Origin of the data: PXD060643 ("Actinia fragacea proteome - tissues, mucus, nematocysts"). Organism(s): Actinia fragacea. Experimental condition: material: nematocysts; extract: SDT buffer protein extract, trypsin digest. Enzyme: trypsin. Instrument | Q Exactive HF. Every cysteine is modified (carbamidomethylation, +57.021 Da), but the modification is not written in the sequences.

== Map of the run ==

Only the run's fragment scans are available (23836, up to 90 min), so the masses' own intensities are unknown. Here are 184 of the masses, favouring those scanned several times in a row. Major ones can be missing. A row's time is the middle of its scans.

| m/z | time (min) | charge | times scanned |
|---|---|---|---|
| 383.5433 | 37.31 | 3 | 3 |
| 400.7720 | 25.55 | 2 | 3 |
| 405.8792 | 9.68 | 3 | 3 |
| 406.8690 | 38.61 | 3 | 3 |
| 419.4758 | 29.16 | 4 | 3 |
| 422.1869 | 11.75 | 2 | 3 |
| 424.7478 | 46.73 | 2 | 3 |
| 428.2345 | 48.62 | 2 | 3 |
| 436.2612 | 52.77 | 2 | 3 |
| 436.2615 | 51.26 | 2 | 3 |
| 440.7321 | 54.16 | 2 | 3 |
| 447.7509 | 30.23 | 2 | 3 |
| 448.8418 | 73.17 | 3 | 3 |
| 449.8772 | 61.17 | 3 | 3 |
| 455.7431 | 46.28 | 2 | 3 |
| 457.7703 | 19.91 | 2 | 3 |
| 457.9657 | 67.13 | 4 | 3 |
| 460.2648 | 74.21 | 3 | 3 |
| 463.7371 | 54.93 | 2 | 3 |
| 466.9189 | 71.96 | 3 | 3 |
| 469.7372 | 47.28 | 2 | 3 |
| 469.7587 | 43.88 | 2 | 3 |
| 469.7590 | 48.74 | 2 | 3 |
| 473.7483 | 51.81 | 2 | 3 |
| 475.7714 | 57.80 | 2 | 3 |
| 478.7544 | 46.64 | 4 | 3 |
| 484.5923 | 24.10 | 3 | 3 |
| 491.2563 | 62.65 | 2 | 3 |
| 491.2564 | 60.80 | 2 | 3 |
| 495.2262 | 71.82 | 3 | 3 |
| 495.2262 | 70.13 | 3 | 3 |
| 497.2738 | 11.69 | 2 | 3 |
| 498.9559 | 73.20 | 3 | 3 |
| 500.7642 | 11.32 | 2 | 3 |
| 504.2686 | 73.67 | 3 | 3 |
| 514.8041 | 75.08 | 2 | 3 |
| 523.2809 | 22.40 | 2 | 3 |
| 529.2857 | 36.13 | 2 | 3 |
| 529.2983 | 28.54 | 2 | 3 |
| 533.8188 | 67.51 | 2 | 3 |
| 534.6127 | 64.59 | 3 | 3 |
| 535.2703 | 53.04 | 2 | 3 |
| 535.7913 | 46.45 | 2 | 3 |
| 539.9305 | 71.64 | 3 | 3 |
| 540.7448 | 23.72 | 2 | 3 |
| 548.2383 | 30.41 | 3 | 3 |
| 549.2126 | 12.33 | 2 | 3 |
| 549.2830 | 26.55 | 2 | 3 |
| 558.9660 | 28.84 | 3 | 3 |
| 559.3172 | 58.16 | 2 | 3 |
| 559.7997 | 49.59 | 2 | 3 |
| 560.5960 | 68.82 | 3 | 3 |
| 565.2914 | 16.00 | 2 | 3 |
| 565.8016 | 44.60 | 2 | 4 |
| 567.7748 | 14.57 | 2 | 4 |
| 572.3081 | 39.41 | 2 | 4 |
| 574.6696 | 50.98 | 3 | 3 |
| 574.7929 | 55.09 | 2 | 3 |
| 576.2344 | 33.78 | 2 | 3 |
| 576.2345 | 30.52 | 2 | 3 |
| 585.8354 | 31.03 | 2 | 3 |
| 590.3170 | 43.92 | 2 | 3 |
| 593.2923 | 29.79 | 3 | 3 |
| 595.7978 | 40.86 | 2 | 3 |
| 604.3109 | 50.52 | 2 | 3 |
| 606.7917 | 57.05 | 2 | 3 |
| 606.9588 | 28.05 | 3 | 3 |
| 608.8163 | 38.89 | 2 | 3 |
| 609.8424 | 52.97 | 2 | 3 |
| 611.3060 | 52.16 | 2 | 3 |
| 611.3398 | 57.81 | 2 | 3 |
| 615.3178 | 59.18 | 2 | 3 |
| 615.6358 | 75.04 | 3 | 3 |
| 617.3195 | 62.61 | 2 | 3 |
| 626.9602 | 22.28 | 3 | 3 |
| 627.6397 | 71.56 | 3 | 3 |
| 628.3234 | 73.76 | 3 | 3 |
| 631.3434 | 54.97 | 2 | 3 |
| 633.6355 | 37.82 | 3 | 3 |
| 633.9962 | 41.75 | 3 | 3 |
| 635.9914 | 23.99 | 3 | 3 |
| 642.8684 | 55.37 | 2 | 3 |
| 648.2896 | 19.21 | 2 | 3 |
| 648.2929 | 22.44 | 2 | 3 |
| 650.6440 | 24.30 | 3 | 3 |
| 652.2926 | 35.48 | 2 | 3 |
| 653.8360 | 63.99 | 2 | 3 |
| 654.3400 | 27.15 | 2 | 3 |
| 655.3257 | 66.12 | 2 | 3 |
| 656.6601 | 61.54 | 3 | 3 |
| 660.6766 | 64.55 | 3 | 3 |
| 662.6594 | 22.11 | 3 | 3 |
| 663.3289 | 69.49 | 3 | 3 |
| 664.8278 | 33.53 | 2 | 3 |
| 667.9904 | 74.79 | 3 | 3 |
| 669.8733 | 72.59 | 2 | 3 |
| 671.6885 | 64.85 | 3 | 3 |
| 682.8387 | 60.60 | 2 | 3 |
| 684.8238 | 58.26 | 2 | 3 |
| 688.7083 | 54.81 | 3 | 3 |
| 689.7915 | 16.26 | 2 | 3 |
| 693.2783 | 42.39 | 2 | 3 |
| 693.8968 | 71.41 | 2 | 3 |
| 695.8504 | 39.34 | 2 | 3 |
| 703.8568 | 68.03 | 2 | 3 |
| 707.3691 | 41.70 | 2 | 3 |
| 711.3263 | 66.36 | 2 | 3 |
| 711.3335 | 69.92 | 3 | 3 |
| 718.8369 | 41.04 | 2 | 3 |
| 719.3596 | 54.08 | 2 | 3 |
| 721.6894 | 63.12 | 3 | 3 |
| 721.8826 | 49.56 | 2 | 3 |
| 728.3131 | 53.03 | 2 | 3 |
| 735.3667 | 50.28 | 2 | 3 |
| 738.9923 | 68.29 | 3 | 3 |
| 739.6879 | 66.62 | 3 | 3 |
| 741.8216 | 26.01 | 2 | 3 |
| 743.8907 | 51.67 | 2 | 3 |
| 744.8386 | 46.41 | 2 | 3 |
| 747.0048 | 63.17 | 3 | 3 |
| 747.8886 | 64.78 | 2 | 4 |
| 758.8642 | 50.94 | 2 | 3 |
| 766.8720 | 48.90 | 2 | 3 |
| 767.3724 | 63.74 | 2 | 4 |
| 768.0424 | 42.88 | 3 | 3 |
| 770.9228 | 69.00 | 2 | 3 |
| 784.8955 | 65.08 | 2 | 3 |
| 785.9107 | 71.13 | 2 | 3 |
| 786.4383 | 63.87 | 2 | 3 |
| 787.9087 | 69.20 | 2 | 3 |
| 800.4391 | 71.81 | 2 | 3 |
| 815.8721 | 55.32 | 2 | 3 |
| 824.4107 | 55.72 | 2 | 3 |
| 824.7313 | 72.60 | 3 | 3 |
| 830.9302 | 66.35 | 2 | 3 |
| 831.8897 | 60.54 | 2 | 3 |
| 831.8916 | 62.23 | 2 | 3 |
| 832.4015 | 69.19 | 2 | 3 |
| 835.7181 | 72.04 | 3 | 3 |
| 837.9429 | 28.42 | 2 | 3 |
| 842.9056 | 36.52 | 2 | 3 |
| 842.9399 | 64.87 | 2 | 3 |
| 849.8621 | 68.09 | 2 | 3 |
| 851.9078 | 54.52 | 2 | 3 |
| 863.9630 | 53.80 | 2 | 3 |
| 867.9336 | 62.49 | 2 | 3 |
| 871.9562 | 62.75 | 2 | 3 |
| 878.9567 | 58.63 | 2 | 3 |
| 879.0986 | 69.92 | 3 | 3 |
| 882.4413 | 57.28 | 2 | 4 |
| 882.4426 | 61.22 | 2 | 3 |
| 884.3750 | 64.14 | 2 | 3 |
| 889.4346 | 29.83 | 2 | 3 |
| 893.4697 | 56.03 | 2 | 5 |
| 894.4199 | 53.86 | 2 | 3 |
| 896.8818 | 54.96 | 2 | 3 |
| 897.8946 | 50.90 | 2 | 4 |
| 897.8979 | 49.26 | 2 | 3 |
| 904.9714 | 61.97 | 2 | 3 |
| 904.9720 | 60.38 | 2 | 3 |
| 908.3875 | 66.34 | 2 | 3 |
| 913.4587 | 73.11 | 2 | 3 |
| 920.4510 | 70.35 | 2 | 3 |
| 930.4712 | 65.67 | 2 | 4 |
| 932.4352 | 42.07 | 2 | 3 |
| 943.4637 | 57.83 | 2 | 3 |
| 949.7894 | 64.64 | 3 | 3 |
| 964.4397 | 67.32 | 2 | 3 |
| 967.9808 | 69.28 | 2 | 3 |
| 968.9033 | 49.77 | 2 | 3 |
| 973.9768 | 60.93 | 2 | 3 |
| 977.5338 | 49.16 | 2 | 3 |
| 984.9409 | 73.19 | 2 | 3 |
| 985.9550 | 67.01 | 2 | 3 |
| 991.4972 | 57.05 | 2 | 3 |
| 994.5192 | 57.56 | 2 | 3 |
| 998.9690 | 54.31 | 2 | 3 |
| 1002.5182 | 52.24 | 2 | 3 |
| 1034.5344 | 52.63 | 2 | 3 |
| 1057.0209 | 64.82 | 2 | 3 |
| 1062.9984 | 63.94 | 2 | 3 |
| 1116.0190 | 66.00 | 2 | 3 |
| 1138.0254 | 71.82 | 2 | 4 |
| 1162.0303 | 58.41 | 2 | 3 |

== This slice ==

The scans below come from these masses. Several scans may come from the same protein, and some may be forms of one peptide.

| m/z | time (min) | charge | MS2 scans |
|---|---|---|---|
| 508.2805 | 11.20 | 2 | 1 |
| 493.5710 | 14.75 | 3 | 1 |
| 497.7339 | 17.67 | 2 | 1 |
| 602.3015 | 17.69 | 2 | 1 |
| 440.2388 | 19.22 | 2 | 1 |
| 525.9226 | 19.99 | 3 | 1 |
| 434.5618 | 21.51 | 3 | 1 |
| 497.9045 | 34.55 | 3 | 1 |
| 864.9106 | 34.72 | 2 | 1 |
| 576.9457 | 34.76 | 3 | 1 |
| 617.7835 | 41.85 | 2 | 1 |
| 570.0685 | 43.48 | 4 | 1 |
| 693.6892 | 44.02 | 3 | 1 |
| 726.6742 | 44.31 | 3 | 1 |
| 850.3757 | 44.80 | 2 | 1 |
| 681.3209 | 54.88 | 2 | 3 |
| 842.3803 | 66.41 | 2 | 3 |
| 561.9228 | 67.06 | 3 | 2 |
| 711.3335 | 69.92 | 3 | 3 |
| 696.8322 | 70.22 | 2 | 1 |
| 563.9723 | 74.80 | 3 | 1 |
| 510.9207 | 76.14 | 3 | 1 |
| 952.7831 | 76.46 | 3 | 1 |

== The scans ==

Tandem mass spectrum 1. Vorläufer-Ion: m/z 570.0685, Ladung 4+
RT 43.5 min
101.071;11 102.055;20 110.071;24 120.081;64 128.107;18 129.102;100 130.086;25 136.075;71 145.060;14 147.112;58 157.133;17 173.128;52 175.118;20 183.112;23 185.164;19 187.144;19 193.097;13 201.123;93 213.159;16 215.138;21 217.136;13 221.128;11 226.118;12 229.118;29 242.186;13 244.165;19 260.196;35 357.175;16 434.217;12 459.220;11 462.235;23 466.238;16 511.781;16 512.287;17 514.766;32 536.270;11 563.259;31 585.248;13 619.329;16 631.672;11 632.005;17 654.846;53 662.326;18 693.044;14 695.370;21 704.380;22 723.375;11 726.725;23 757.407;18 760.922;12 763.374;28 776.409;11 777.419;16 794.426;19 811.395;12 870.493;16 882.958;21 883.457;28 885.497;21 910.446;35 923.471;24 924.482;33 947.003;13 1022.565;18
Annotation: 147.112 [y1 +K] | 260.196 [y2 +I] | 187.144 [y3++ +I] | 885.497 [y8] | 1022.565 [y9 +H] | 511.781 [y9++] | 619.329 [y11++ +SQ] | 654.846 [y12++ +A] | 704.380 [y13++ +V] | 760.922 [y14++ +L] | 882.958 [y16++ +DE] | 947.003 [y17++ +K] | 631.672 [y17+++] | 693.044 [y19+++ +AL] | 726.725 [y20+++ +T] | 201.123 [b2 +VT] | 757.407 [b7] | 870.493 [b8 +L] | 129.102 [y1-H2O] | 130.086 [y1-NH3] | 242.186 [y2-H2O] | 695.370 [y13-H2O++] | 183.112 [b2-H2O] | 512.287 [b10-NH3++] | 173.128 [a2] | 244.165 [a3] | 185.164 [internal LV-CO] | 213.159 [internal LV] | 101.071 [imm Q] | 102.055 [imm E] | 110.071 [imm H] | 632.005 [y17+++ iso1] | 883.457 [y16++ iso1]
Best hit: VTALKDELVASQHEQSPAIIK (0.99)

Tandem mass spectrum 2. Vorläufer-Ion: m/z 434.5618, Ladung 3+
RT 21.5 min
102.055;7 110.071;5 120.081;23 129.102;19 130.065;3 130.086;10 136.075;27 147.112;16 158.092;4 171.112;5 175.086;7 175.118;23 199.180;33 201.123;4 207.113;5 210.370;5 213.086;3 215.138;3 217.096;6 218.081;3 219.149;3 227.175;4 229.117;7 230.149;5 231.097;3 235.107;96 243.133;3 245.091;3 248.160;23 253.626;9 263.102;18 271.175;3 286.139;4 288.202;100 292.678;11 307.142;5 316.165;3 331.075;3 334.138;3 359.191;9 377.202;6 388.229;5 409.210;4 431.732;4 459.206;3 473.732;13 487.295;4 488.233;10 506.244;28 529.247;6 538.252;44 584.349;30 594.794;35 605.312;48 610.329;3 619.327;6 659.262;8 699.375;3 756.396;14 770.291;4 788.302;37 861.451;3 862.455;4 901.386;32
Annotation: 175.118 [y1 +R] | 288.202 [y2 +L] | 409.210 [y6++] | 473.732 [y7++ +E] | 538.252 [y8++ +E] | 594.794 [y9++ +I] | 227.175 [b2 +II] | 158.092 [y1-NH3] | 271.175 [y2-NH3] | 529.247 [y8-H2O++] | 199.180 [a2] | 102.055 [imm E]
Best hit: IIEEREEDLR (0.99)
Probable co-eluting peptide: IGDPVVNR (2+), giving 171.112 [b2] | 286.139 [b3] | 388.229 [y3] | 487.295 [y4] | 584.349 [y5] | 699.375 [y6] | 756.396 [y7]

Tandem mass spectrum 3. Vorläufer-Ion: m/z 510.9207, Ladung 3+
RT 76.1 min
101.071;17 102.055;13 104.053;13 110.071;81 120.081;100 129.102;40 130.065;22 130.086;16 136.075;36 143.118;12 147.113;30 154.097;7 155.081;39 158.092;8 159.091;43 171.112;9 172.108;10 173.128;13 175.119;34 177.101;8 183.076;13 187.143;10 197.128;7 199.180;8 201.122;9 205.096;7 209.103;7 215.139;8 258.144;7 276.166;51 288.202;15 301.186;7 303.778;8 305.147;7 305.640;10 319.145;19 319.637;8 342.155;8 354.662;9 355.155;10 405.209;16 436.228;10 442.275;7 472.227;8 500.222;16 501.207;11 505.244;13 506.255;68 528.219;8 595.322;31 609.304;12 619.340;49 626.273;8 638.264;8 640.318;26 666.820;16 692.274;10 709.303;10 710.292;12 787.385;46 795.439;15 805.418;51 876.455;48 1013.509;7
Annotation: 175.119 [y1 +R] | 276.166 [y2 +T] | 405.209 [y3 +E] | 506.255 [y4 +T] | 619.340 [y5 +L] | 805.418 [y6 +W] | 876.455 [y7 +A] | 1013.509 [y8 +H] | 609.304 [y10++ +GF] | 158.092 [y1-NH3] | 183.076 [b2-NH3] | 500.222 [b5-H2O] | 501.207 [b5-NH3] | 638.264 [b6-NH3] | 319.145 [b6-H2O++] | 319.637 [b6-NH3++] | 709.303 [b7-NH3] | 354.662 [b7-H2O++] | 355.155 [b7-NH3++] | 101.071 [a1] | 172.108 [a2] | 505.244 [p-NH3+++] | 177.101 [internal GF-CO] | 187.143 [internal LT-CO] | 197.128 [internal LT-H2O] | 205.096 [internal GF] | 209.103 [internal HA] | 215.139 [internal LT] | 342.155 [internal GFH] | 102.055 [imm E] | 110.071 [imm H] | 120.081 [imm F] | 159.091 [imm W]
Best hit: QANGFHAWLTETR (0.99)

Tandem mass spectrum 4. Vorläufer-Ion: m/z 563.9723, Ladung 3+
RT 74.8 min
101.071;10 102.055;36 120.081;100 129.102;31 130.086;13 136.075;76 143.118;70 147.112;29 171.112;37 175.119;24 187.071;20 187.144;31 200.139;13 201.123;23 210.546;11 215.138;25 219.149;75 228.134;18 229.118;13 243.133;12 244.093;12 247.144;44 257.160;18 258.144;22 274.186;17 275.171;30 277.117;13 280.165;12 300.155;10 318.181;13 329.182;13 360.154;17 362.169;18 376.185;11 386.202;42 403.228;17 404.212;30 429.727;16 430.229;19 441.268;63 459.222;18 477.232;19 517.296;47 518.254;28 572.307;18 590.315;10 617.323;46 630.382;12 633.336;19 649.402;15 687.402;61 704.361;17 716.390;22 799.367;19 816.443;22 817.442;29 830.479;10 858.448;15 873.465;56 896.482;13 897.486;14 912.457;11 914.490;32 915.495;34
Annotation: 147.112 [y1 +K] | 275.171 [y2 +Q] | 404.212 [y3 +E] | 517.296 [y4 +I] | 630.382 [y5 +L] | 687.402 [y6 +G] | 816.443 [y7 +E] | 873.465 [y8 +G] | 247.144 [b2 +VF] | 376.185 [b3 +E] | 477.232 [b4 +T] | 590.315 [b5 +I] | 704.361 [b6 +N] | 817.442 [b7 +L] | 129.102 [y1-H2O] | 130.086 [y1-NH3] | 257.160 [y2-H2O] | 258.144 [y2-NH3] | 386.202 [y3-H2O] | 459.222 [b4-H2O] | 572.307 [b5-H2O] | 219.149 [a2] | 143.118 [internal LG-CO] | 171.112 [internal LG] | 187.071 [internal GE] | 187.144 [internal TI-CO] | 200.139 [internal IN-CO] | 215.138 [internal TI] | 228.134 [internal IN] | 243.133 [internal IE] | 244.093 [internal GEG] | 277.117 [internal FE] | 300.155 [internal LGE] | 329.182 [internal TIN] | 101.071 [imm Q] | 102.055 [imm E] | 120.081 [imm F]
Best hit: VFETINLGEGLIEQK (0.99)

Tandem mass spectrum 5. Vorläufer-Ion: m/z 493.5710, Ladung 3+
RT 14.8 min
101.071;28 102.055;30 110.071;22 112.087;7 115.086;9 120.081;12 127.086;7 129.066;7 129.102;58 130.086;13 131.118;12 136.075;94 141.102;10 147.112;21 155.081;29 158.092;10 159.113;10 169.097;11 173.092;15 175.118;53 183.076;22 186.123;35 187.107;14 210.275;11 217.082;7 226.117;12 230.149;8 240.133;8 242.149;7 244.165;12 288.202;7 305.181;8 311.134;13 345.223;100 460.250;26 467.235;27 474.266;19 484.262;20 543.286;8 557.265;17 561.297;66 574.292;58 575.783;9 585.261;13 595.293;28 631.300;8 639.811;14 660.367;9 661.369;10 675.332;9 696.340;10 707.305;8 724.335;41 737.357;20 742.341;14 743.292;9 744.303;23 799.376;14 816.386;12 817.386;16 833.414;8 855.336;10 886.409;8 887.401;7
Annotation: 175.118 [y1 +R] | 288.202 [y2 +L] | 345.223 [y3 +G] | 460.250 [y4 +D] | 574.292 [y5 +N] | 737.357 [y6 +Y] | 575.783 [y9++ +RQE] | 639.811 [y10++ +Q] | 675.332 [y11++ +A] | 742.341 [b6] | 158.092 [y1-NH3] | 557.265 [y5-NH3] | 631.300 [y10-NH3++] | 183.076 [b2-H2O] | 311.134 [b3-H2O] | 467.235 [b4-H2O] | 595.293 [b5-H2O] | 724.335 [b6-H2O] | 887.401 [b7-H2O] | 102.055 [a1] | 173.092 [a2] | 484.262 [internal AQRQ] | 101.071 [imm Q] | 112.087 [imm R-NH3] | 136.075 [imm Y]
Best hit: EAQRQEYNDGLR (0.99)

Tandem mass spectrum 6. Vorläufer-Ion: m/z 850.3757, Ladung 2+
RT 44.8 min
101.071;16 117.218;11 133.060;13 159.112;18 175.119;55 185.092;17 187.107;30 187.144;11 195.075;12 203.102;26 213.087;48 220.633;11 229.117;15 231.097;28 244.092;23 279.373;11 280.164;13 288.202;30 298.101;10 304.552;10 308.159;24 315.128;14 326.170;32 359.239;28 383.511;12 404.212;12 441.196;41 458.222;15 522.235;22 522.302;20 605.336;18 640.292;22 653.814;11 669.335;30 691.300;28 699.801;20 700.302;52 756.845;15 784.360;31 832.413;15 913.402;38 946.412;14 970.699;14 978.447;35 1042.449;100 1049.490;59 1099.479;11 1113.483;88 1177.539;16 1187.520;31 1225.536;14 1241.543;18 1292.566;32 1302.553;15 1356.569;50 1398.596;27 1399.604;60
Annotation: 175.119 [y1 +R] | 288.202 [y2 +L] | 359.239 [y3 +A] | 522.302 [y4 +Y] | 669.335 [y5 +M(ox)] | 784.360 [y6 +D] | 913.402 [y7 +E] | 1042.449 [y8 +E] | 1113.483 [y9 +A] | 1241.543 [y10 +Q] | 1356.569 [y11 +D] | 231.097 [b2 +ET] | 605.336 [y5-CH4SO] | 978.447 [y8-CH4SO] | 1049.490 [y9-CH4SO] | 1177.539 [y10-CH4SO] | 1292.566 [y11-CH4SO] | 213.087 [b2-H2O] | 326.170 [b3-H2O] | 441.196 [b4-H2O] | 640.292 [b6-H2O] | 203.102 [a2] | 229.117 [internal LD] | 244.092 [internal DQ] | 315.128 [internal DQA] | 458.222 [internal TLDQ] | 101.071 [imm Q]
Best hit: ETLDQAEEDM(ox)YALR (0.99)

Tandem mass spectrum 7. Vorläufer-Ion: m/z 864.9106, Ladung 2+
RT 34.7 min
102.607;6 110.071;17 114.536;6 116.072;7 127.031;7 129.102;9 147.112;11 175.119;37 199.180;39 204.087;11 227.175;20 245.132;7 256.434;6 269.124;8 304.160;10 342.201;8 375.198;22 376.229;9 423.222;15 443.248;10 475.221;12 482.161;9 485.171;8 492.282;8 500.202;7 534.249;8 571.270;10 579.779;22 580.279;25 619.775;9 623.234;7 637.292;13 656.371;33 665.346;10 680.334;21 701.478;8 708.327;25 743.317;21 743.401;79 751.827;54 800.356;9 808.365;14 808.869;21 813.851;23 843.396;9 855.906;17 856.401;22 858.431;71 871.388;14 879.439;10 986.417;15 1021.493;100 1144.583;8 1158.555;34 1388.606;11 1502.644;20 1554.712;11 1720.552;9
Annotation: 175.119 [y1 +R] | 304.160 [y2 +E] | 375.198 [y3 +A] | 656.371 [y6 +PAI] | 743.401 [y7 +S] | 858.431 [y8 +D] | 1021.493 [y9 +Y] | 1158.555 [y10 +H] | 579.779 [y10++] | 637.292 [y11++ +D] | 1388.606 [y12 +D] | 1502.644 [y13 +N] | 751.827 [y13++] | 808.365 [y14++ +I] | 227.175 [b2 +LI] | 571.270 [b5 +NDD] | 708.327 [b6 +H] | 871.388 [b7 +Y] | 986.417 [b8 +D] | 1554.712 [b14] | 743.317 [y13-NH3++] | 199.180 [a2] | 680.334 [a6] | 843.396 [a7] | 855.906 [p-H2O++] | 856.401 [p-NH3++] | 482.161 [internal NDDH] | 110.071 [imm H] | 580.279 [y10++ iso1] | 808.869 [y14++ iso1]
Best hit: LINDDHYDSPAIAER (0.99)

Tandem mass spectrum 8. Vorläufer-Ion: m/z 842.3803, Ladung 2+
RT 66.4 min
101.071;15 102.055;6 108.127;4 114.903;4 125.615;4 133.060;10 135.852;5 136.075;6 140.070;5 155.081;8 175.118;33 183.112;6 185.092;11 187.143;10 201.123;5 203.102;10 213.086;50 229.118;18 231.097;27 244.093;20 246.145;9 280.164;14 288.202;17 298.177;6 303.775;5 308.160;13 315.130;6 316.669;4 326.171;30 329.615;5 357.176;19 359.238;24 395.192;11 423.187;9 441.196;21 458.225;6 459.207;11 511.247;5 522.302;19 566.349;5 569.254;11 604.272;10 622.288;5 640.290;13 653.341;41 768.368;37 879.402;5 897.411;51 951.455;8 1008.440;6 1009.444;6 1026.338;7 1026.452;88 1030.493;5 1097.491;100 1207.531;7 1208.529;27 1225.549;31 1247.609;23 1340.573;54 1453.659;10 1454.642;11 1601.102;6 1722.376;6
Compared with scan 6, this peptide measures about 15.99 Da lighter. Shared peaks include scan 6's b2, y1, y2, y3 and y4. Moved by the same mass: scan 6's y5 to 653.341, y6 to 768.368, y7 to 897.411, y8 to 1026.452, y9 to 1097.491.
Annotation: 175.118 [y1 +R] | 288.202 [y2 +L] | 359.238 [y3 +A] | 522.302 [y4 +Y] | 653.341 [y5 +M] | 768.368 [y6 +D] | 897.411 [y7 +E] | 1026.452 [y8 +E] | 1097.491 [y9 +A] | 1225.549 [y10 +Q] | 1340.573 [y11 +D] | 1453.659 [y12 +L] | 231.097 [b2 +ET] | 459.207 [b4 +LD] | 879.402 [y7-H2O] | 1008.440 [y8-H2O] | 1207.531 [y10-H2O] | 1208.529 [y10-NH3] | 604.272 [y10-H2O++] | 213.086 [b2-H2O] | 326.171 [b3-H2O] | 441.196 [b4-H2O] | 569.254 [b5-H2O] | 640.290 [b6-H2O] | 102.055 [a1] | 203.102 [a2] | 201.123 [internal LD-CO] | 229.118 [internal LD] | 244.093 [internal DQ] | 315.130 [internal DQA] | 357.176 [internal LDQ] | 458.225 [internal TLDQ] | 101.071 [imm Q] | 136.075 [imm Y] | 1009.444 [y8-H2O iso1]
Best hit: ETLDQAEEDMYALR (0.99)

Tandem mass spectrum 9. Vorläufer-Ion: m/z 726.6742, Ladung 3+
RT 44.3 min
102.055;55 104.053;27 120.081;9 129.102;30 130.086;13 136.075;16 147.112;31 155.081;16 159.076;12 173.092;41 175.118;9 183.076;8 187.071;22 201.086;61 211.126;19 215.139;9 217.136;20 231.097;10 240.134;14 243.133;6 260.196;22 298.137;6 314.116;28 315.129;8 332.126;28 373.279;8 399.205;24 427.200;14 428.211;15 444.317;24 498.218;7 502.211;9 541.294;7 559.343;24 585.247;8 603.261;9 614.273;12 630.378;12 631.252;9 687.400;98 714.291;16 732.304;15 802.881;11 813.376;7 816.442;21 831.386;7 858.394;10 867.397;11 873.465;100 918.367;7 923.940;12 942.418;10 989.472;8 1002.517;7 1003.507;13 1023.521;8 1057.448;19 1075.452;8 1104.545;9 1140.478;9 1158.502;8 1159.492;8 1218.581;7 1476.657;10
Annotation: 147.112 [y1 +K] | 260.196 [y2 +I] | 373.279 [y3 +L] | 444.317 [y4 +A] | 559.343 [y5 +D] | 630.378 [y6 +A] | 687.400 [y7 +G] | 816.442 [y8 +E] | 873.465 [y9 +G] | 1002.517 [y10 +E] | 1218.581 [y12 +DT] | 1476.657 [y14 +EE] | 802.881 [y15++ +K] | 867.397 [y16++ +E] | 923.940 [y17++ +I] | 989.472 [y18++ +M] | 201.086 [b2 +EA] | 332.126 [b3 +M] | 831.386 [b7] | 1075.452 [b9 +ED] | 129.102 [y1-H2O] | 130.086 [y1-NH3] | 858.394 [y16-H2O++] | 183.076 [b2-H2O] | 314.116 [b3-H2O] | 427.200 [b4-H2O] | 813.376 [b7-H2O] | 942.418 [b8-H2O] | 1057.448 [b9-H2O] | 1158.502 [b10-H2O] | 102.055 [a1] | 173.092 [a2] | 159.076 [internal EG-CO] | 187.071 [internal EG] | 215.139 [internal IE-CO] | 231.097 [internal TE] | 243.133 [internal IE] | 315.129 [internal GEGA] | 502.211 [internal KEED] | 104.053 [imm M]
Best hit: EAMIEKEEDTEGEGADALIK (0.99)

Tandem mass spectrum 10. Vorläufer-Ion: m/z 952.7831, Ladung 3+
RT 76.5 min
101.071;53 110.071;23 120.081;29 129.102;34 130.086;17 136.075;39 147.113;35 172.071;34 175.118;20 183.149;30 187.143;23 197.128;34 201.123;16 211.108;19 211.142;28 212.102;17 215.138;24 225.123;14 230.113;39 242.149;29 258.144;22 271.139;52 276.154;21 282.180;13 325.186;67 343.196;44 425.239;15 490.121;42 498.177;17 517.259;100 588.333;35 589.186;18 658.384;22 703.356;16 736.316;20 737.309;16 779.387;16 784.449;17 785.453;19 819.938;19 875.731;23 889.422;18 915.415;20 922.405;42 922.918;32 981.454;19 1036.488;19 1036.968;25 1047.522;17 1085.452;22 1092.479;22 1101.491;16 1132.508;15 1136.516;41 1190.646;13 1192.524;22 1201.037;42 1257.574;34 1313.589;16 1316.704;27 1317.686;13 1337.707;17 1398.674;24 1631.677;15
Annotation: 147.113 [y1 +K] | 276.154 [y2 +E] | 588.333 [y5 +ALQ] | 703.356 [y6 +D] | 889.422 [y8 +DA] | 1036.488 [y9 +F] | 922.405 [y16++] | 1036.968 [y18++ +TQ] | 1136.516 [y20++ +AQ] | 1201.037 [y21++ +E] | 1257.574 [y22++ +L] | 215.138 [b2 +IT] | 343.196 [b3 +Q] | 129.102 [y1-H2O] | 130.086 [y1-NH3] | 258.144 [y2-H2O] | 736.316 [y13-NH3++] | 1092.479 [y19-NH3++] | 1192.524 [y21-NH3++] | 197.128 [b2-H2O] | 325.186 [b3-H2O] | 187.143 [a2] | 101.071 [imm Q] | 110.071 [imm H] | 120.081 [imm F]
Best hit: ITQLEAQTQHFAEEGHFDADALQEK (0.99)

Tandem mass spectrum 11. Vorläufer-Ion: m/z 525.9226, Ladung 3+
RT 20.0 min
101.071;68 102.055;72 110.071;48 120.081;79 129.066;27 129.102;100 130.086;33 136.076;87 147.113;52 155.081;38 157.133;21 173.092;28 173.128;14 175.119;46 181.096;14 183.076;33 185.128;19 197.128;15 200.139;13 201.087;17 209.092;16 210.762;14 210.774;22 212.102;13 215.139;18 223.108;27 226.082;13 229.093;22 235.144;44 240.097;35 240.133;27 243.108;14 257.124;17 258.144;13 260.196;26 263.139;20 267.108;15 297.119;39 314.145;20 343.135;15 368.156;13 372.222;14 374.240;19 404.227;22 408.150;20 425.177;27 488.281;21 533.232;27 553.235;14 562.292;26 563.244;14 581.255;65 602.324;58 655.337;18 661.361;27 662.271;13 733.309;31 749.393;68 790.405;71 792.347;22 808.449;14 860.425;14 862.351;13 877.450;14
Annotation: 147.113 [y1 +K] | 260.196 [y2 +I] | 374.240 [y3 +N] | 488.281 [y4 +N] | 602.324 [y5 +N] | 749.393 [y6 +F] | 877.450 [y7 +Q] | 201.087 [b2 +EA] | 129.102 [y1-H2O] | 130.086 [y1-NH3] | 860.425 [y7-NH3] | 183.076 [b2-H2O] | 297.119 [b3-H2O] | 425.177 [b4-H2O] | 553.235 [b5-H2O] | 102.055 [a1] | 173.092 [a2] | 314.145 [internal ANQ] | 343.135 [internal NNN] | 101.071 [imm Q] | 120.081 [imm F]
Best hit: EANQQQQFNNNIK (0.99)

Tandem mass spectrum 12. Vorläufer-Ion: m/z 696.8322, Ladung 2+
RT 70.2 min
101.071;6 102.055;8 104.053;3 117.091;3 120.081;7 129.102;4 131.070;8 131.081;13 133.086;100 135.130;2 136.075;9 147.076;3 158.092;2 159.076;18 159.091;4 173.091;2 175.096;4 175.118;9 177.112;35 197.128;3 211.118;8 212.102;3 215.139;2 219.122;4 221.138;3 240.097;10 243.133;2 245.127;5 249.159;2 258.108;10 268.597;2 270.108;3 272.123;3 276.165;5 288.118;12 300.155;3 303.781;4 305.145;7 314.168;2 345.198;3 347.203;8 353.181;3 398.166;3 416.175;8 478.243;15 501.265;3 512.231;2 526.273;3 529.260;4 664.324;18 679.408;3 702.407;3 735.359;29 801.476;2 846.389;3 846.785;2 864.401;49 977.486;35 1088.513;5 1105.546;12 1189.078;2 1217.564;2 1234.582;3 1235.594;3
Annotation: 175.118 [y1 +R] | 276.165 [y2 +T] | 347.203 [y3 +A] | 478.243 [y4 +M] | 664.324 [y5 +W] | 735.359 [y6 +A] | 864.401 [y7 +E] | 977.486 [y8 +L] | 1105.546 [y9 +Q] | 1234.582 [y10 +E] | 159.076 [b2 +SA] | 288.118 [b3 +E] | 416.175 [b4 +Q] | 529.260 [b5 +L] | 158.092 [y1-NH3] | 846.389 [y7-H2O] | 1088.513 [y9-NH3] | 1217.564 [y10-NH3] | 270.108 [b3-H2O] | 398.166 [b4-H2O] | 512.231 [b5-NH3] | 131.081 [a2] | 501.265 [a5] | 173.091 [internal AT] | 215.139 [internal LE-CO] | 240.097 [internal EQ-H2O] | 243.133 [internal LE] | 258.108 [internal EQ] | 314.168 [internal LEA] | 101.071 [imm Q] | 102.055 [imm E] | 104.053 [imm M] | 159.091 [imm W] | 1235.594 [y10 iso1]
Best hit: SAEQLEAWMATR (0.99)

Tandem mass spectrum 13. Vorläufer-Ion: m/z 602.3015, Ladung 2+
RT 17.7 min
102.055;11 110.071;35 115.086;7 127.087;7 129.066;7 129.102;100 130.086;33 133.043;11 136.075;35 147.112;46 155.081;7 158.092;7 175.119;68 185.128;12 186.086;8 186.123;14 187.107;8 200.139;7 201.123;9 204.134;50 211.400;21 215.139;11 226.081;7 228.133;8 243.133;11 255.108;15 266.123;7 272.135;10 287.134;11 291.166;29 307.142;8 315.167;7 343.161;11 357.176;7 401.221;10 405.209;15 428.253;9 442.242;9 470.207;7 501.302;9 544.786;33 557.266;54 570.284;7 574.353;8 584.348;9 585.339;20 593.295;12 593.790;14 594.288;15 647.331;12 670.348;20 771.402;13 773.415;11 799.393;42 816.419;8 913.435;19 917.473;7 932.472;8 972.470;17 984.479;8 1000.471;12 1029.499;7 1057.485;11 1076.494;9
Annotation: 147.112 [y1 +K] | 204.134 [y2 +G] | 291.166 [y3 +S] | 405.209 [y4 +N] | 647.331 [y6 +IE] | 932.472 [y9 +VAD] | 544.786 [y10++ +R] | 272.135 [b2 +DR] | 442.242 [b4 +VA] | 557.266 [b5 +D] | 670.348 [b6 +I] | 799.393 [b7 +E] | 913.435 [b8 +N] | 1000.471 [b9 +S] | 1057.485 [b10 +G] | 129.102 [y1-H2O] | 130.086 [y1-NH3] | 186.123 [y2-H2O] | 187.107 [y2-NH3] | 315.167 [y6-H2O++] | 255.108 [b2-NH3] | 771.402 [a7] | 972.470 [a9] | 1029.499 [a10] | 593.295 [p-H2O++] | 593.790 [p-NH3++] | 215.139 [internal IE-CO] | 243.133 [internal IE] | 357.176 [internal IEN] | 102.055 [imm E] | 594.288 [p-NH3++ iso1]
Best hit: DRVADIENSGK (0.99)

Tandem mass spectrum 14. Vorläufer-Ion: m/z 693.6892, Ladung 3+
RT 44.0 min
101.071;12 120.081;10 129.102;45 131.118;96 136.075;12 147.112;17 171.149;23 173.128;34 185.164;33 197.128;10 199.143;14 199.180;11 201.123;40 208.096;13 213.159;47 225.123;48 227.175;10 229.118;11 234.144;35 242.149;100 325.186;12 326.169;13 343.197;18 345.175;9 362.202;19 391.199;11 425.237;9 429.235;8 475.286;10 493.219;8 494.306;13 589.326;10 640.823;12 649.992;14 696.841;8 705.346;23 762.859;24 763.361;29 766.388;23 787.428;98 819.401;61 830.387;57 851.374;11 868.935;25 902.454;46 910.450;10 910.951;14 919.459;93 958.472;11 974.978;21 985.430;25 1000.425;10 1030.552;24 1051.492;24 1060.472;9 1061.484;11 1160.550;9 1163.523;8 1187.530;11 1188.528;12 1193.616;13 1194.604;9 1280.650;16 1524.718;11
Annotation: 147.112 [y1 +K] | 234.144 [y2 +S] | 362.202 [y3 +Q] | 475.286 [y4 +L] | 589.326 [y5 +N] | 787.428 [y7 +PT] | 902.454 [y8 +D] | 1030.552 [y9 +K] | 1193.616 [y10 +Y] | 1280.650 [y11 +S] | 640.823 [y11++] | 705.346 [y12++ +E] | 1524.718 [y13 +D] | 762.859 [y13++] | 819.401 [y14++ +L] | 868.935 [y15++ +V] | 919.459 [y16++ +T] | 242.149 [b2 +LQ] | 343.197 [b3 +T] | 129.102 [y1-H2O] | 345.175 [y3-NH3] | 910.450 [y16-H2O++] | 910.951 [y16-NH3++] | 974.978 [y17-NH3++] | 225.123 [b2-NH3] | 325.186 [b3-H2O] | 326.169 [b3-NH3] | 425.237 [b4-NH3] | 958.472 [b17-NH3++] | 173.128 [internal TV-CO] | 185.164 [internal VL-CO] | 201.123 [internal TV] | 213.159 [internal VL] | 229.118 [internal LD] | 429.235 [internal TVLD] | 101.071 [imm Q] | 136.075 [imm Y] | 763.361 [y13++ iso1]
Best hit: LQTVLDESYKDPTNLQSK (0.99)

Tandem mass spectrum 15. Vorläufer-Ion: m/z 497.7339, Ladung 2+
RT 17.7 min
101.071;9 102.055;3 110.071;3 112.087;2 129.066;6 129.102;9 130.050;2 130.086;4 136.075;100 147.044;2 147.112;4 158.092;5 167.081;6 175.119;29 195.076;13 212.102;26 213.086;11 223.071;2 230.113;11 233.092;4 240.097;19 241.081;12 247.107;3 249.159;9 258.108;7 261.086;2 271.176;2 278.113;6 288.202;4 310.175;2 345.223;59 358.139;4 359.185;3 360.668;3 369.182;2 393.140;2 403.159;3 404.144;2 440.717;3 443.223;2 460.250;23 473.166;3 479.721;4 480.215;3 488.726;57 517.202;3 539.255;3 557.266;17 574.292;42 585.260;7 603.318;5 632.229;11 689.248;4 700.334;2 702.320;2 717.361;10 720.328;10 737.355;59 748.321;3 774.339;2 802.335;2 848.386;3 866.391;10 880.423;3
Relative to scan 5, this peptide measures about 484.24 Da lighter. The peaks in common include that scan's y1, y2, y3, y4, y5 and y6. Shifted by that mass: that scan's b6 to 258.108 (b2 here).
Annotation: 175.119 [y1 +R] | 288.202 [y2 +L] | 345.223 [y3 +G] | 460.250 [y4 +D] | 574.292 [y5 +N] | 737.355 [y6 +Y] | 369.182 [y6++] | 866.391 [y7 +E] | 258.108 [b2 +QE] | 158.092 [y1-NH3] | 271.176 [y2-NH3] | 443.223 [y4-NH3] | 557.266 [y5-NH3] | 720.328 [y6-NH3] | 360.668 [y6-NH3++] | 848.386 [y7-H2O] | 240.097 [b2-H2O] | 241.081 [b2-NH3] | 403.159 [b3-H2O] | 404.144 [b3-NH3] | 517.202 [b4-H2O] | 632.229 [b5-H2O] | 689.248 [b6-H2O] | 802.335 [b7-H2O] | 101.071 [a1] | 230.113 [a2] | 488.726 [p-H2O++] | 278.113 [internal YN] | 393.140 [internal YND] | 102.055 [imm E] | 112.087 [imm R-NH3] | 136.075 [imm Y]
Best hit: QEYNDGLR (0.99)

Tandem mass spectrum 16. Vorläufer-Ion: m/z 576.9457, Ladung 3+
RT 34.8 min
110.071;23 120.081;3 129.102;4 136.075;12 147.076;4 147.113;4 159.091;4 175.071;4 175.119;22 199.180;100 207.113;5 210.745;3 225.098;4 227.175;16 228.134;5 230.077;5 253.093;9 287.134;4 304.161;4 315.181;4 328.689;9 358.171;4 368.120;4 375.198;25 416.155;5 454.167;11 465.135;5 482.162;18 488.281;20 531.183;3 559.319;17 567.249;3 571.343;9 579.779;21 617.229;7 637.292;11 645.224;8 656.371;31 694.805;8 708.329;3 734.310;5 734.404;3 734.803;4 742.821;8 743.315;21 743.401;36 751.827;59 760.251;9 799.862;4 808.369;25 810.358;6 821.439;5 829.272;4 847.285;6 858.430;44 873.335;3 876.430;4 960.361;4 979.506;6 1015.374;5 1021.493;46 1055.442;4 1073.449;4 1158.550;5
The same neutral mass as scan 7, in a different charge state and at about the same time. Recurring here: that scan's y7, y8, y9, y10, y10++, y11++, y13++ and y14++.
Annotation: 175.119 [y1 +R] | 304.161 [y2 +E] | 375.198 [y3 +A] | 488.281 [y4 +I] | 559.319 [y5 +A] | 656.371 [y6 +P] | 328.689 [y6++] | 743.401 [y7 +S] | 858.430 [y8 +D] | 1021.493 [y9 +Y] | 1158.550 [y10 +H] | 579.779 [y10++] | 637.292 [y11++ +D] | 694.805 [y12++ +D] | 751.827 [y13++ +N] | 808.369 [y14++ +I] | 227.175 [b2 +LI] | 708.329 [b6] | 1073.449 [b9 +YDS] | 287.134 [y2-NH3] | 358.171 [y3-NH3] | 742.821 [y13-H2O++] | 743.315 [y13-NH3++] | 799.862 [y14-NH3++] | 1055.442 [b9-H2O] | 199.180 [a2] | 225.098 [internal DH-CO] | 228.134 [internal IN] | 230.077 [internal ND] | 253.093 [internal DH] | 368.120 [internal DDH] | 416.155 [internal DHY] | 482.162 [internal NDDH] | 531.183 [internal DDHY] | 110.071 [imm H] | 136.075 [imm Y]
Best hit: LINDDHYDSPAIAER (0.99)
Probable co-eluting peptide: SSGTSYPDVLK (2+), giving 147.113 [y1] | 175.071 [b2] | 571.343 [y5] | 734.404 [y6] | 821.439 [y7] | 979.506 [y9]

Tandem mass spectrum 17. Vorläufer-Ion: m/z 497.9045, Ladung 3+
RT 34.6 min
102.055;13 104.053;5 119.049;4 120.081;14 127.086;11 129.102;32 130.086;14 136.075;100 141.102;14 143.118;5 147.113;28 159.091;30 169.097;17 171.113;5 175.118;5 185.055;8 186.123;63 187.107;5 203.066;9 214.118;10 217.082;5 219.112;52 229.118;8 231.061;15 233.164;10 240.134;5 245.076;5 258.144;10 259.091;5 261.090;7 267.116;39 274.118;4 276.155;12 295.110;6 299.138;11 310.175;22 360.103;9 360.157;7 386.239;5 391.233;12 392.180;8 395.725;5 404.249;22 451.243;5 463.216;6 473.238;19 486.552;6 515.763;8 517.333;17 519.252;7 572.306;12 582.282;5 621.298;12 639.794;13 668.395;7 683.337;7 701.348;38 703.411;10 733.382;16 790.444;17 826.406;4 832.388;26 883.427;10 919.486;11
Annotation: 147.113 [y1 +K] | 276.155 [y2 +E] | 404.249 [y3 +K] | 517.333 [y4 +I] | 703.411 [y5 +W] | 790.444 [y6 +S] | 395.725 [y6++] | 919.486 [y7 +E] | 582.282 [y9++ +DE] | 639.794 [y10++ +D] | 214.118 [b2 +NV] | 129.102 [y1-H2O] | 130.086 [y1-NH3] | 258.144 [y2-H2O] | 386.239 [y3-H2O] | 451.243 [y7-H2O++] | 515.763 [y8-H2O++] | 186.123 [a2] | 360.103 [internal DDE] | 102.055 [imm E] | 159.091 [imm W]
Best hit: NVDDEESWIKEK (0.99)

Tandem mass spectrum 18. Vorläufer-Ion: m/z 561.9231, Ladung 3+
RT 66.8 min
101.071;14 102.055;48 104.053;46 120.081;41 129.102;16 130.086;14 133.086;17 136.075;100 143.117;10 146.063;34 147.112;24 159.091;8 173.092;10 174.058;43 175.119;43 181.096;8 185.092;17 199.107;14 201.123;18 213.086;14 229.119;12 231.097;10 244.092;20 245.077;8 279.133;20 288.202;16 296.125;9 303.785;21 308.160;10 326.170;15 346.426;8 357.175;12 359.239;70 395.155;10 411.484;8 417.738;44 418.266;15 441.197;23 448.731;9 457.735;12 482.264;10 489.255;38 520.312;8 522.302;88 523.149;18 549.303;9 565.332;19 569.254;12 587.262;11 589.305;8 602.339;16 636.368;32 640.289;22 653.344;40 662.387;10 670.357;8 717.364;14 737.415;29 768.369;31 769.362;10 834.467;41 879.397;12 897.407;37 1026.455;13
Same neutral mass as scan 8, at another charge and at about the same time. Shared peaks include that scan's y1, y2, y3, y4, y5, y6, y7 and y8.
Annotation: 175.119 [y1 +R] | 288.202 [y2 +L] | 359.239 [y3 +A] | 522.302 [y4 +Y] | 653.344 [y5 +M] | 768.369 [y6 +D] | 897.407 [y7 +E] | 1026.455 [y8 +E] | 231.097 [b2 +ET] | 587.262 [b5 +LDQ] | 879.397 [y7-H2O] | 213.086 [b2-H2O] | 326.170 [b3-H2O] | 441.197 [b4-H2O] | 569.254 [b5-H2O] | 640.289 [b6-H2O] | 102.055 [a1] | 201.123 [internal LD-CO] | 229.119 [internal LD] | 244.092 [internal DQ] | 245.077 [internal ED] | 357.175 [internal LDQ] | 101.071 [imm Q] | 104.053 [imm M] | 136.075 [imm Y]
Best hit: ETLDQAEEDMYALR (0.99)

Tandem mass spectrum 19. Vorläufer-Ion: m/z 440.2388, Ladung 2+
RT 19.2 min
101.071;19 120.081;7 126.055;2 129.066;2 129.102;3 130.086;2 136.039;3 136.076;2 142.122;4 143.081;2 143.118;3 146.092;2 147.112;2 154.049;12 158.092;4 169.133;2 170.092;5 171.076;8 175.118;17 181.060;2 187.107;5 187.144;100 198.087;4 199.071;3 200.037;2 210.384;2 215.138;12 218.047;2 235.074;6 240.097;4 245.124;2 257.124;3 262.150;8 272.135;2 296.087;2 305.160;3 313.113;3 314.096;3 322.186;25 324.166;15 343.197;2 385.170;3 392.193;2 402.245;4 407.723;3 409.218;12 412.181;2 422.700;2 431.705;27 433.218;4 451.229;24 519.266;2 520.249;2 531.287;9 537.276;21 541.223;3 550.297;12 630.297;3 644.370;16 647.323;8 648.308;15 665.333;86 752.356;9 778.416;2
Annotation: 175.118 [y1 +R] | 262.150 [y2 +S] | 409.218 [y3 +F] | 537.276 [y4 +Q] | 665.333 [y5 +Q] | 778.416 [y6 +I] | 215.138 [b2 +TI] | 343.197 [b3 +Q] | 158.092 [y1-NH3] | 245.124 [y2-NH3] | 392.193 [y3-NH3] | 519.266 [y4-H2O] | 520.249 [y4-NH3] | 647.323 [y5-H2O] | 648.308 [y5-NH3] | 324.166 [y5-H2O++] | 187.144 [a2] | 257.124 [internal QQ] | 101.071 [imm Q] | 120.081 [imm F]
Best hit: TIQQFSR (0.99)

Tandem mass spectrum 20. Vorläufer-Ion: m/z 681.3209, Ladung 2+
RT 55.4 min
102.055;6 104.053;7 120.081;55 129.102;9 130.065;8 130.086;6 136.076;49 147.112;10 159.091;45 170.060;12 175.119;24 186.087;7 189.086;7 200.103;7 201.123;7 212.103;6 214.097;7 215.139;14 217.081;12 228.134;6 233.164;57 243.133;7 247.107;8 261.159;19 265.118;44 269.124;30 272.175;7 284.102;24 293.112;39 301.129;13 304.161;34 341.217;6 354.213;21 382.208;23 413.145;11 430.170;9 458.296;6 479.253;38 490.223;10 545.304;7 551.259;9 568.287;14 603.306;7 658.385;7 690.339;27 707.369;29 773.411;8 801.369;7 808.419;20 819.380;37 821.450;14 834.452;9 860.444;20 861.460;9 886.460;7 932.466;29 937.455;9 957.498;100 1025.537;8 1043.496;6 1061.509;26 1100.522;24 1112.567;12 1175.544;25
Annotation: 175.119 [y1 +R] | 304.161 [y2 +E] | 490.223 [y4 +AD] | 603.306 [y5 +L] | 690.339 [y6 +S] | 819.380 [y7 +E] | 932.466 [y8 +L] | 1061.509 [y9 +E] | 1175.544 [y10 +N] | 301.129 [b2 +WN] | 430.170 [b3 +E] | 801.369 [y7-H2O] | 1043.496 [y9-H2O] | 284.102 [b2-NH3] | 413.145 [b3-NH3] | 102.055 [imm E] | 159.091 [imm W]
Best hit: WNELESLADER (0.99)

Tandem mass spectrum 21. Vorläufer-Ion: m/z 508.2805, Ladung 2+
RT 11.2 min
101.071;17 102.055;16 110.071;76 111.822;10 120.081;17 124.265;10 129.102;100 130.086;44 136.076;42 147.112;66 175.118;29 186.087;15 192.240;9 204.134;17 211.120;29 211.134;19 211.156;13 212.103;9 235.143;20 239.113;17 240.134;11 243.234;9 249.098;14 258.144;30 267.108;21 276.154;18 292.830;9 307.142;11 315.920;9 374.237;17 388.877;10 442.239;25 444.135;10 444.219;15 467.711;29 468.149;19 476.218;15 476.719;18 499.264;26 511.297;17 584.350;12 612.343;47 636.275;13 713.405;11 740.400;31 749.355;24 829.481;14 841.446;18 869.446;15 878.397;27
Annotation: 147.112 [y1 +K] | 276.154 [y2 +E] | 442.239 [b4] | 499.264 [b5 +G] | 612.343 [b6 +L] | 740.400 [b7 +Q] | 869.446 [b8 +E] | 129.102 [y1-H2O] | 130.086 [y1-NH3] | 258.144 [y2-H2O] | 211.120 [b2-NH3] | 584.350 [a6] | 841.446 [a8] | 101.071 [imm Q] | 102.055 [imm E]
Best hit: ARVDGLQEK (0.85)

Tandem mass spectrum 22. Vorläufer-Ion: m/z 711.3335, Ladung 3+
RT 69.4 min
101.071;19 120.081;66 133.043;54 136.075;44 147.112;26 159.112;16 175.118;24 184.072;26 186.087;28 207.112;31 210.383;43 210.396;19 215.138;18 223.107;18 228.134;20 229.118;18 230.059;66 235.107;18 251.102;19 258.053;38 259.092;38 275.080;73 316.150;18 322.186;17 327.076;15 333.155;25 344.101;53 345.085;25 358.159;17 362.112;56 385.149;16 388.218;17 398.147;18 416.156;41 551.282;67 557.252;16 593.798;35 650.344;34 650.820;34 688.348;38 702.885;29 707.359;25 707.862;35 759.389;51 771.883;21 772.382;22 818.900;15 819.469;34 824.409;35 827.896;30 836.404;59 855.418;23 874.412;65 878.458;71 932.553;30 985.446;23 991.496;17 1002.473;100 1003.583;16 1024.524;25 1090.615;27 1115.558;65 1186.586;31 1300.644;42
Annotation: 175.118 [y1 +R] | 322.186 [y2 +F] | 688.348 [y5 +HTQ] | 759.389 [y6 +A] | 874.412 [y7 +D] | 1002.473 [y8 +Q] | 1115.558 [y9 +L] | 1186.586 [y10 +A] | 593.798 [y10++] | 1300.644 [y11 +N] | 650.820 [y11++] | 707.359 [y12++ +I] | 771.883 [y13++ +E] | 836.404 [y14++ +E] | 275.080 [b2 +CN] | 362.112 [b3 +S] | 985.446 [y8-NH3] | 827.896 [y14-NH3++] | 258.053 [b2-NH3] | 344.101 [b3-H2O] | 345.085 [b3-NH3] | 133.043 [a1] | 186.087 [internal NA] | 228.134 [internal IN] | 229.118 [internal VE] | 259.092 [internal EE] | 316.150 [internal SVE] | 358.159 [internal VEE] | 101.071 [imm Q] | 120.081 [imm F] | 707.862 [y12++ iso1] | 772.382 [y13++ iso1]
Best hit: CNSVEEINALQDAHTQFR (0.99)

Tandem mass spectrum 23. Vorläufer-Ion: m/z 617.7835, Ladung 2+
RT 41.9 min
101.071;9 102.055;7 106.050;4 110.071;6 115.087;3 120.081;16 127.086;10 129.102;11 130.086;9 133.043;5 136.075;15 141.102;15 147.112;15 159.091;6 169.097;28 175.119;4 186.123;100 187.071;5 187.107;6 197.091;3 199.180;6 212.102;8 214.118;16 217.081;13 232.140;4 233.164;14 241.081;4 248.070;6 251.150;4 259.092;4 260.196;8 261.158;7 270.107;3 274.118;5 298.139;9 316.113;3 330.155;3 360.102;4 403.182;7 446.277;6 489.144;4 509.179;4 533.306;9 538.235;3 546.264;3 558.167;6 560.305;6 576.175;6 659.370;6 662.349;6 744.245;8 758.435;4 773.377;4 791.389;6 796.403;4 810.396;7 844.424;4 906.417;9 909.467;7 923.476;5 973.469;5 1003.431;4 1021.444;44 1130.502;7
Against scan 17, the neutral mass is about 257.14 Da lighter. Recurring here: that scan's b2 and y1. Shifted by that mass: that scan's y4 to 260.196 (y2 here), y5 to 446.277 (y3 here), y6 to 533.306 (y4 here), y7 to 662.349 (y5 here).
Annotation: 147.112 [y1 +K] | 260.196 [y2 +I] | 446.277 [y3 +W] | 533.306 [y4 +S] | 662.349 [y5 +E] | 791.389 [y6 +E] | 906.417 [y7 +D] | 1021.444 [y8 +D] | 214.118 [b2 +NV] | 129.102 [y1-H2O] | 130.086 [y1-NH3] | 773.377 [y6-H2O] | 1003.431 [y8-H2O] | 197.091 [b2-NH3] | 186.123 [a2] | 217.081 [internal ES] | 241.081 [internal EE-H2O] | 259.092 [internal EE] | 274.118 [internal SW] | 360.102 [internal DDE] | 489.144 [internal DDEE] | 102.055 [imm E] | 159.091 [imm W]
Best hit: NVDDEESWIK (0.99)

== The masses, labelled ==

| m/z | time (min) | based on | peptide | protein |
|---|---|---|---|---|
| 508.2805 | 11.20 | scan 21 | ARVDGLQEK | Spectrin alpha chain, non-erythrocytic 1-like (A0A6P8J9G7) |
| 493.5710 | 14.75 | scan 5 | EAQRQEYNDGLR | Spectrin alpha chain, non-erythrocytic 1-like (A0A6P8J9G7) |
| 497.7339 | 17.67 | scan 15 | QEYNDGLR | Spectrin alpha chain, non-erythrocytic 1-like (A0A6P8J9G7) |
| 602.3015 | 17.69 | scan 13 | DRVADIENSGK | Spectrin alpha chain, non-erythrocytic 1-like (A0A6P8J9G7) |
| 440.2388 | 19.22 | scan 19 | TIQQFSR | Spectrin alpha chain, non-erythrocytic 1-like (A0A6P8J9G7) |
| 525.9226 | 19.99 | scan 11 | EANQQQQFNNNIK | Spectrin alpha chain, non-erythrocytic 1-like (A0A6P8J9G7) |
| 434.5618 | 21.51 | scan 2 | IIEEREEDLR | Spectrin alpha chain, non-erythrocytic 1-like (A0A6P8J9G7) |
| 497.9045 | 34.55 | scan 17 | NVDDEESWIKEK | Spectrin alpha chain, non-erythrocytic 1-like (A0A6P8J9G7) |
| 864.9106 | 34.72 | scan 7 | LINDDHYDSPAIAER | Spectrin alpha chain, non-erythrocytic 1-like (A0A6P8J9G7) |
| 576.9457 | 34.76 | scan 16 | LINDDHYDSPAIAER | Spectrin alpha chain, non-erythrocytic 1-like (A0A6P8J9G7) |
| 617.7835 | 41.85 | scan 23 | NVDDEESWIK | Spectrin alpha chain, non-erythrocytic 1-like (A0A6P8J9G7) |
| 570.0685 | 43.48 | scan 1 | VTALKDELVASQHEQSPAIIK | Spectrin alpha chain, non-erythrocytic 1-like (A0A6P8J9G7) |
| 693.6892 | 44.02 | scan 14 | LQTVLDESYKDPTNLQSK | Spectrin alpha chain, non-erythrocytic 1-like (A0A6P8J9G7) |
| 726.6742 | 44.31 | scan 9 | EAMIEKEEDTEGEGADALIK | Spectrin alpha chain, non-erythrocytic 1-like (A0A6P8J9G7) |
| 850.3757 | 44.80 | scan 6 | ETLDQAEEDM(ox)YALR | Spectrin alpha chain, non-erythrocytic 1-like (A0A6P8J9G7) |
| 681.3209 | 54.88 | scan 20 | WNELESLADER | Spectrin alpha chain, non-erythrocytic 1-like (A0A6P8J9G7) |
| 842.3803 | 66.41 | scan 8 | ETLDQAEEDMYALR | Spectrin alpha chain, non-erythrocytic 1-like (A0A6P8J9G7) |
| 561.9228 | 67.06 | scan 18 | ETLDQAEEDMYALR | Spectrin alpha chain, non-erythrocytic 1-like (A0A6P8J9G7) |
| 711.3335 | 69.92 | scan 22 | CNSVEEINALQDAHTQFR | Spectrin alpha chain, non-erythrocytic 1-like (A0A6P8J9G7) |
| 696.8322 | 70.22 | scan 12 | SAEQLEAWMATR | Spectrin alpha chain, non-erythrocytic 1-like (A0A6P8J9G7) |
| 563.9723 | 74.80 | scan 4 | VFETINLGEGLIEQK | Spectrin alpha chain, non-erythrocytic 1-like (A0A6P8J9G7) |
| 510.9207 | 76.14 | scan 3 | QANGFHAWLTETR | Spectrin alpha chain, non-erythrocytic 1-like (A0A6P8J9G7) |
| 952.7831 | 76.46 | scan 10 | ITQLEAQTQHFAEEGHFDADALQEK | Spectrin alpha chain, non-erythrocytic 1-like (A0A6P8J9G7) |

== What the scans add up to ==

- Scans 1, 2, 3, 4, 5, 6, 7, 8, 9, 10, 11, 12, 13, 14, 15, 16, 17, 18, 19, 20, 21, 22 and 23: 20 peptides of Spectrin alpha chain, non-erythrocytic 1-like (LOC116308157, A0A6P8J9G7, Actinia tenebrosa). These scans cover residues 1400-1431, 1457-1471, 1498-1504, 1517-1534, 1552-1566, 1602-1614, 1660-1684, 1718-1729, 1789-1808, 1870-1880, 1982-2002, 2066-2097, 2131-2140, 2142-2153 and 2159-2171 of its 2414 residues.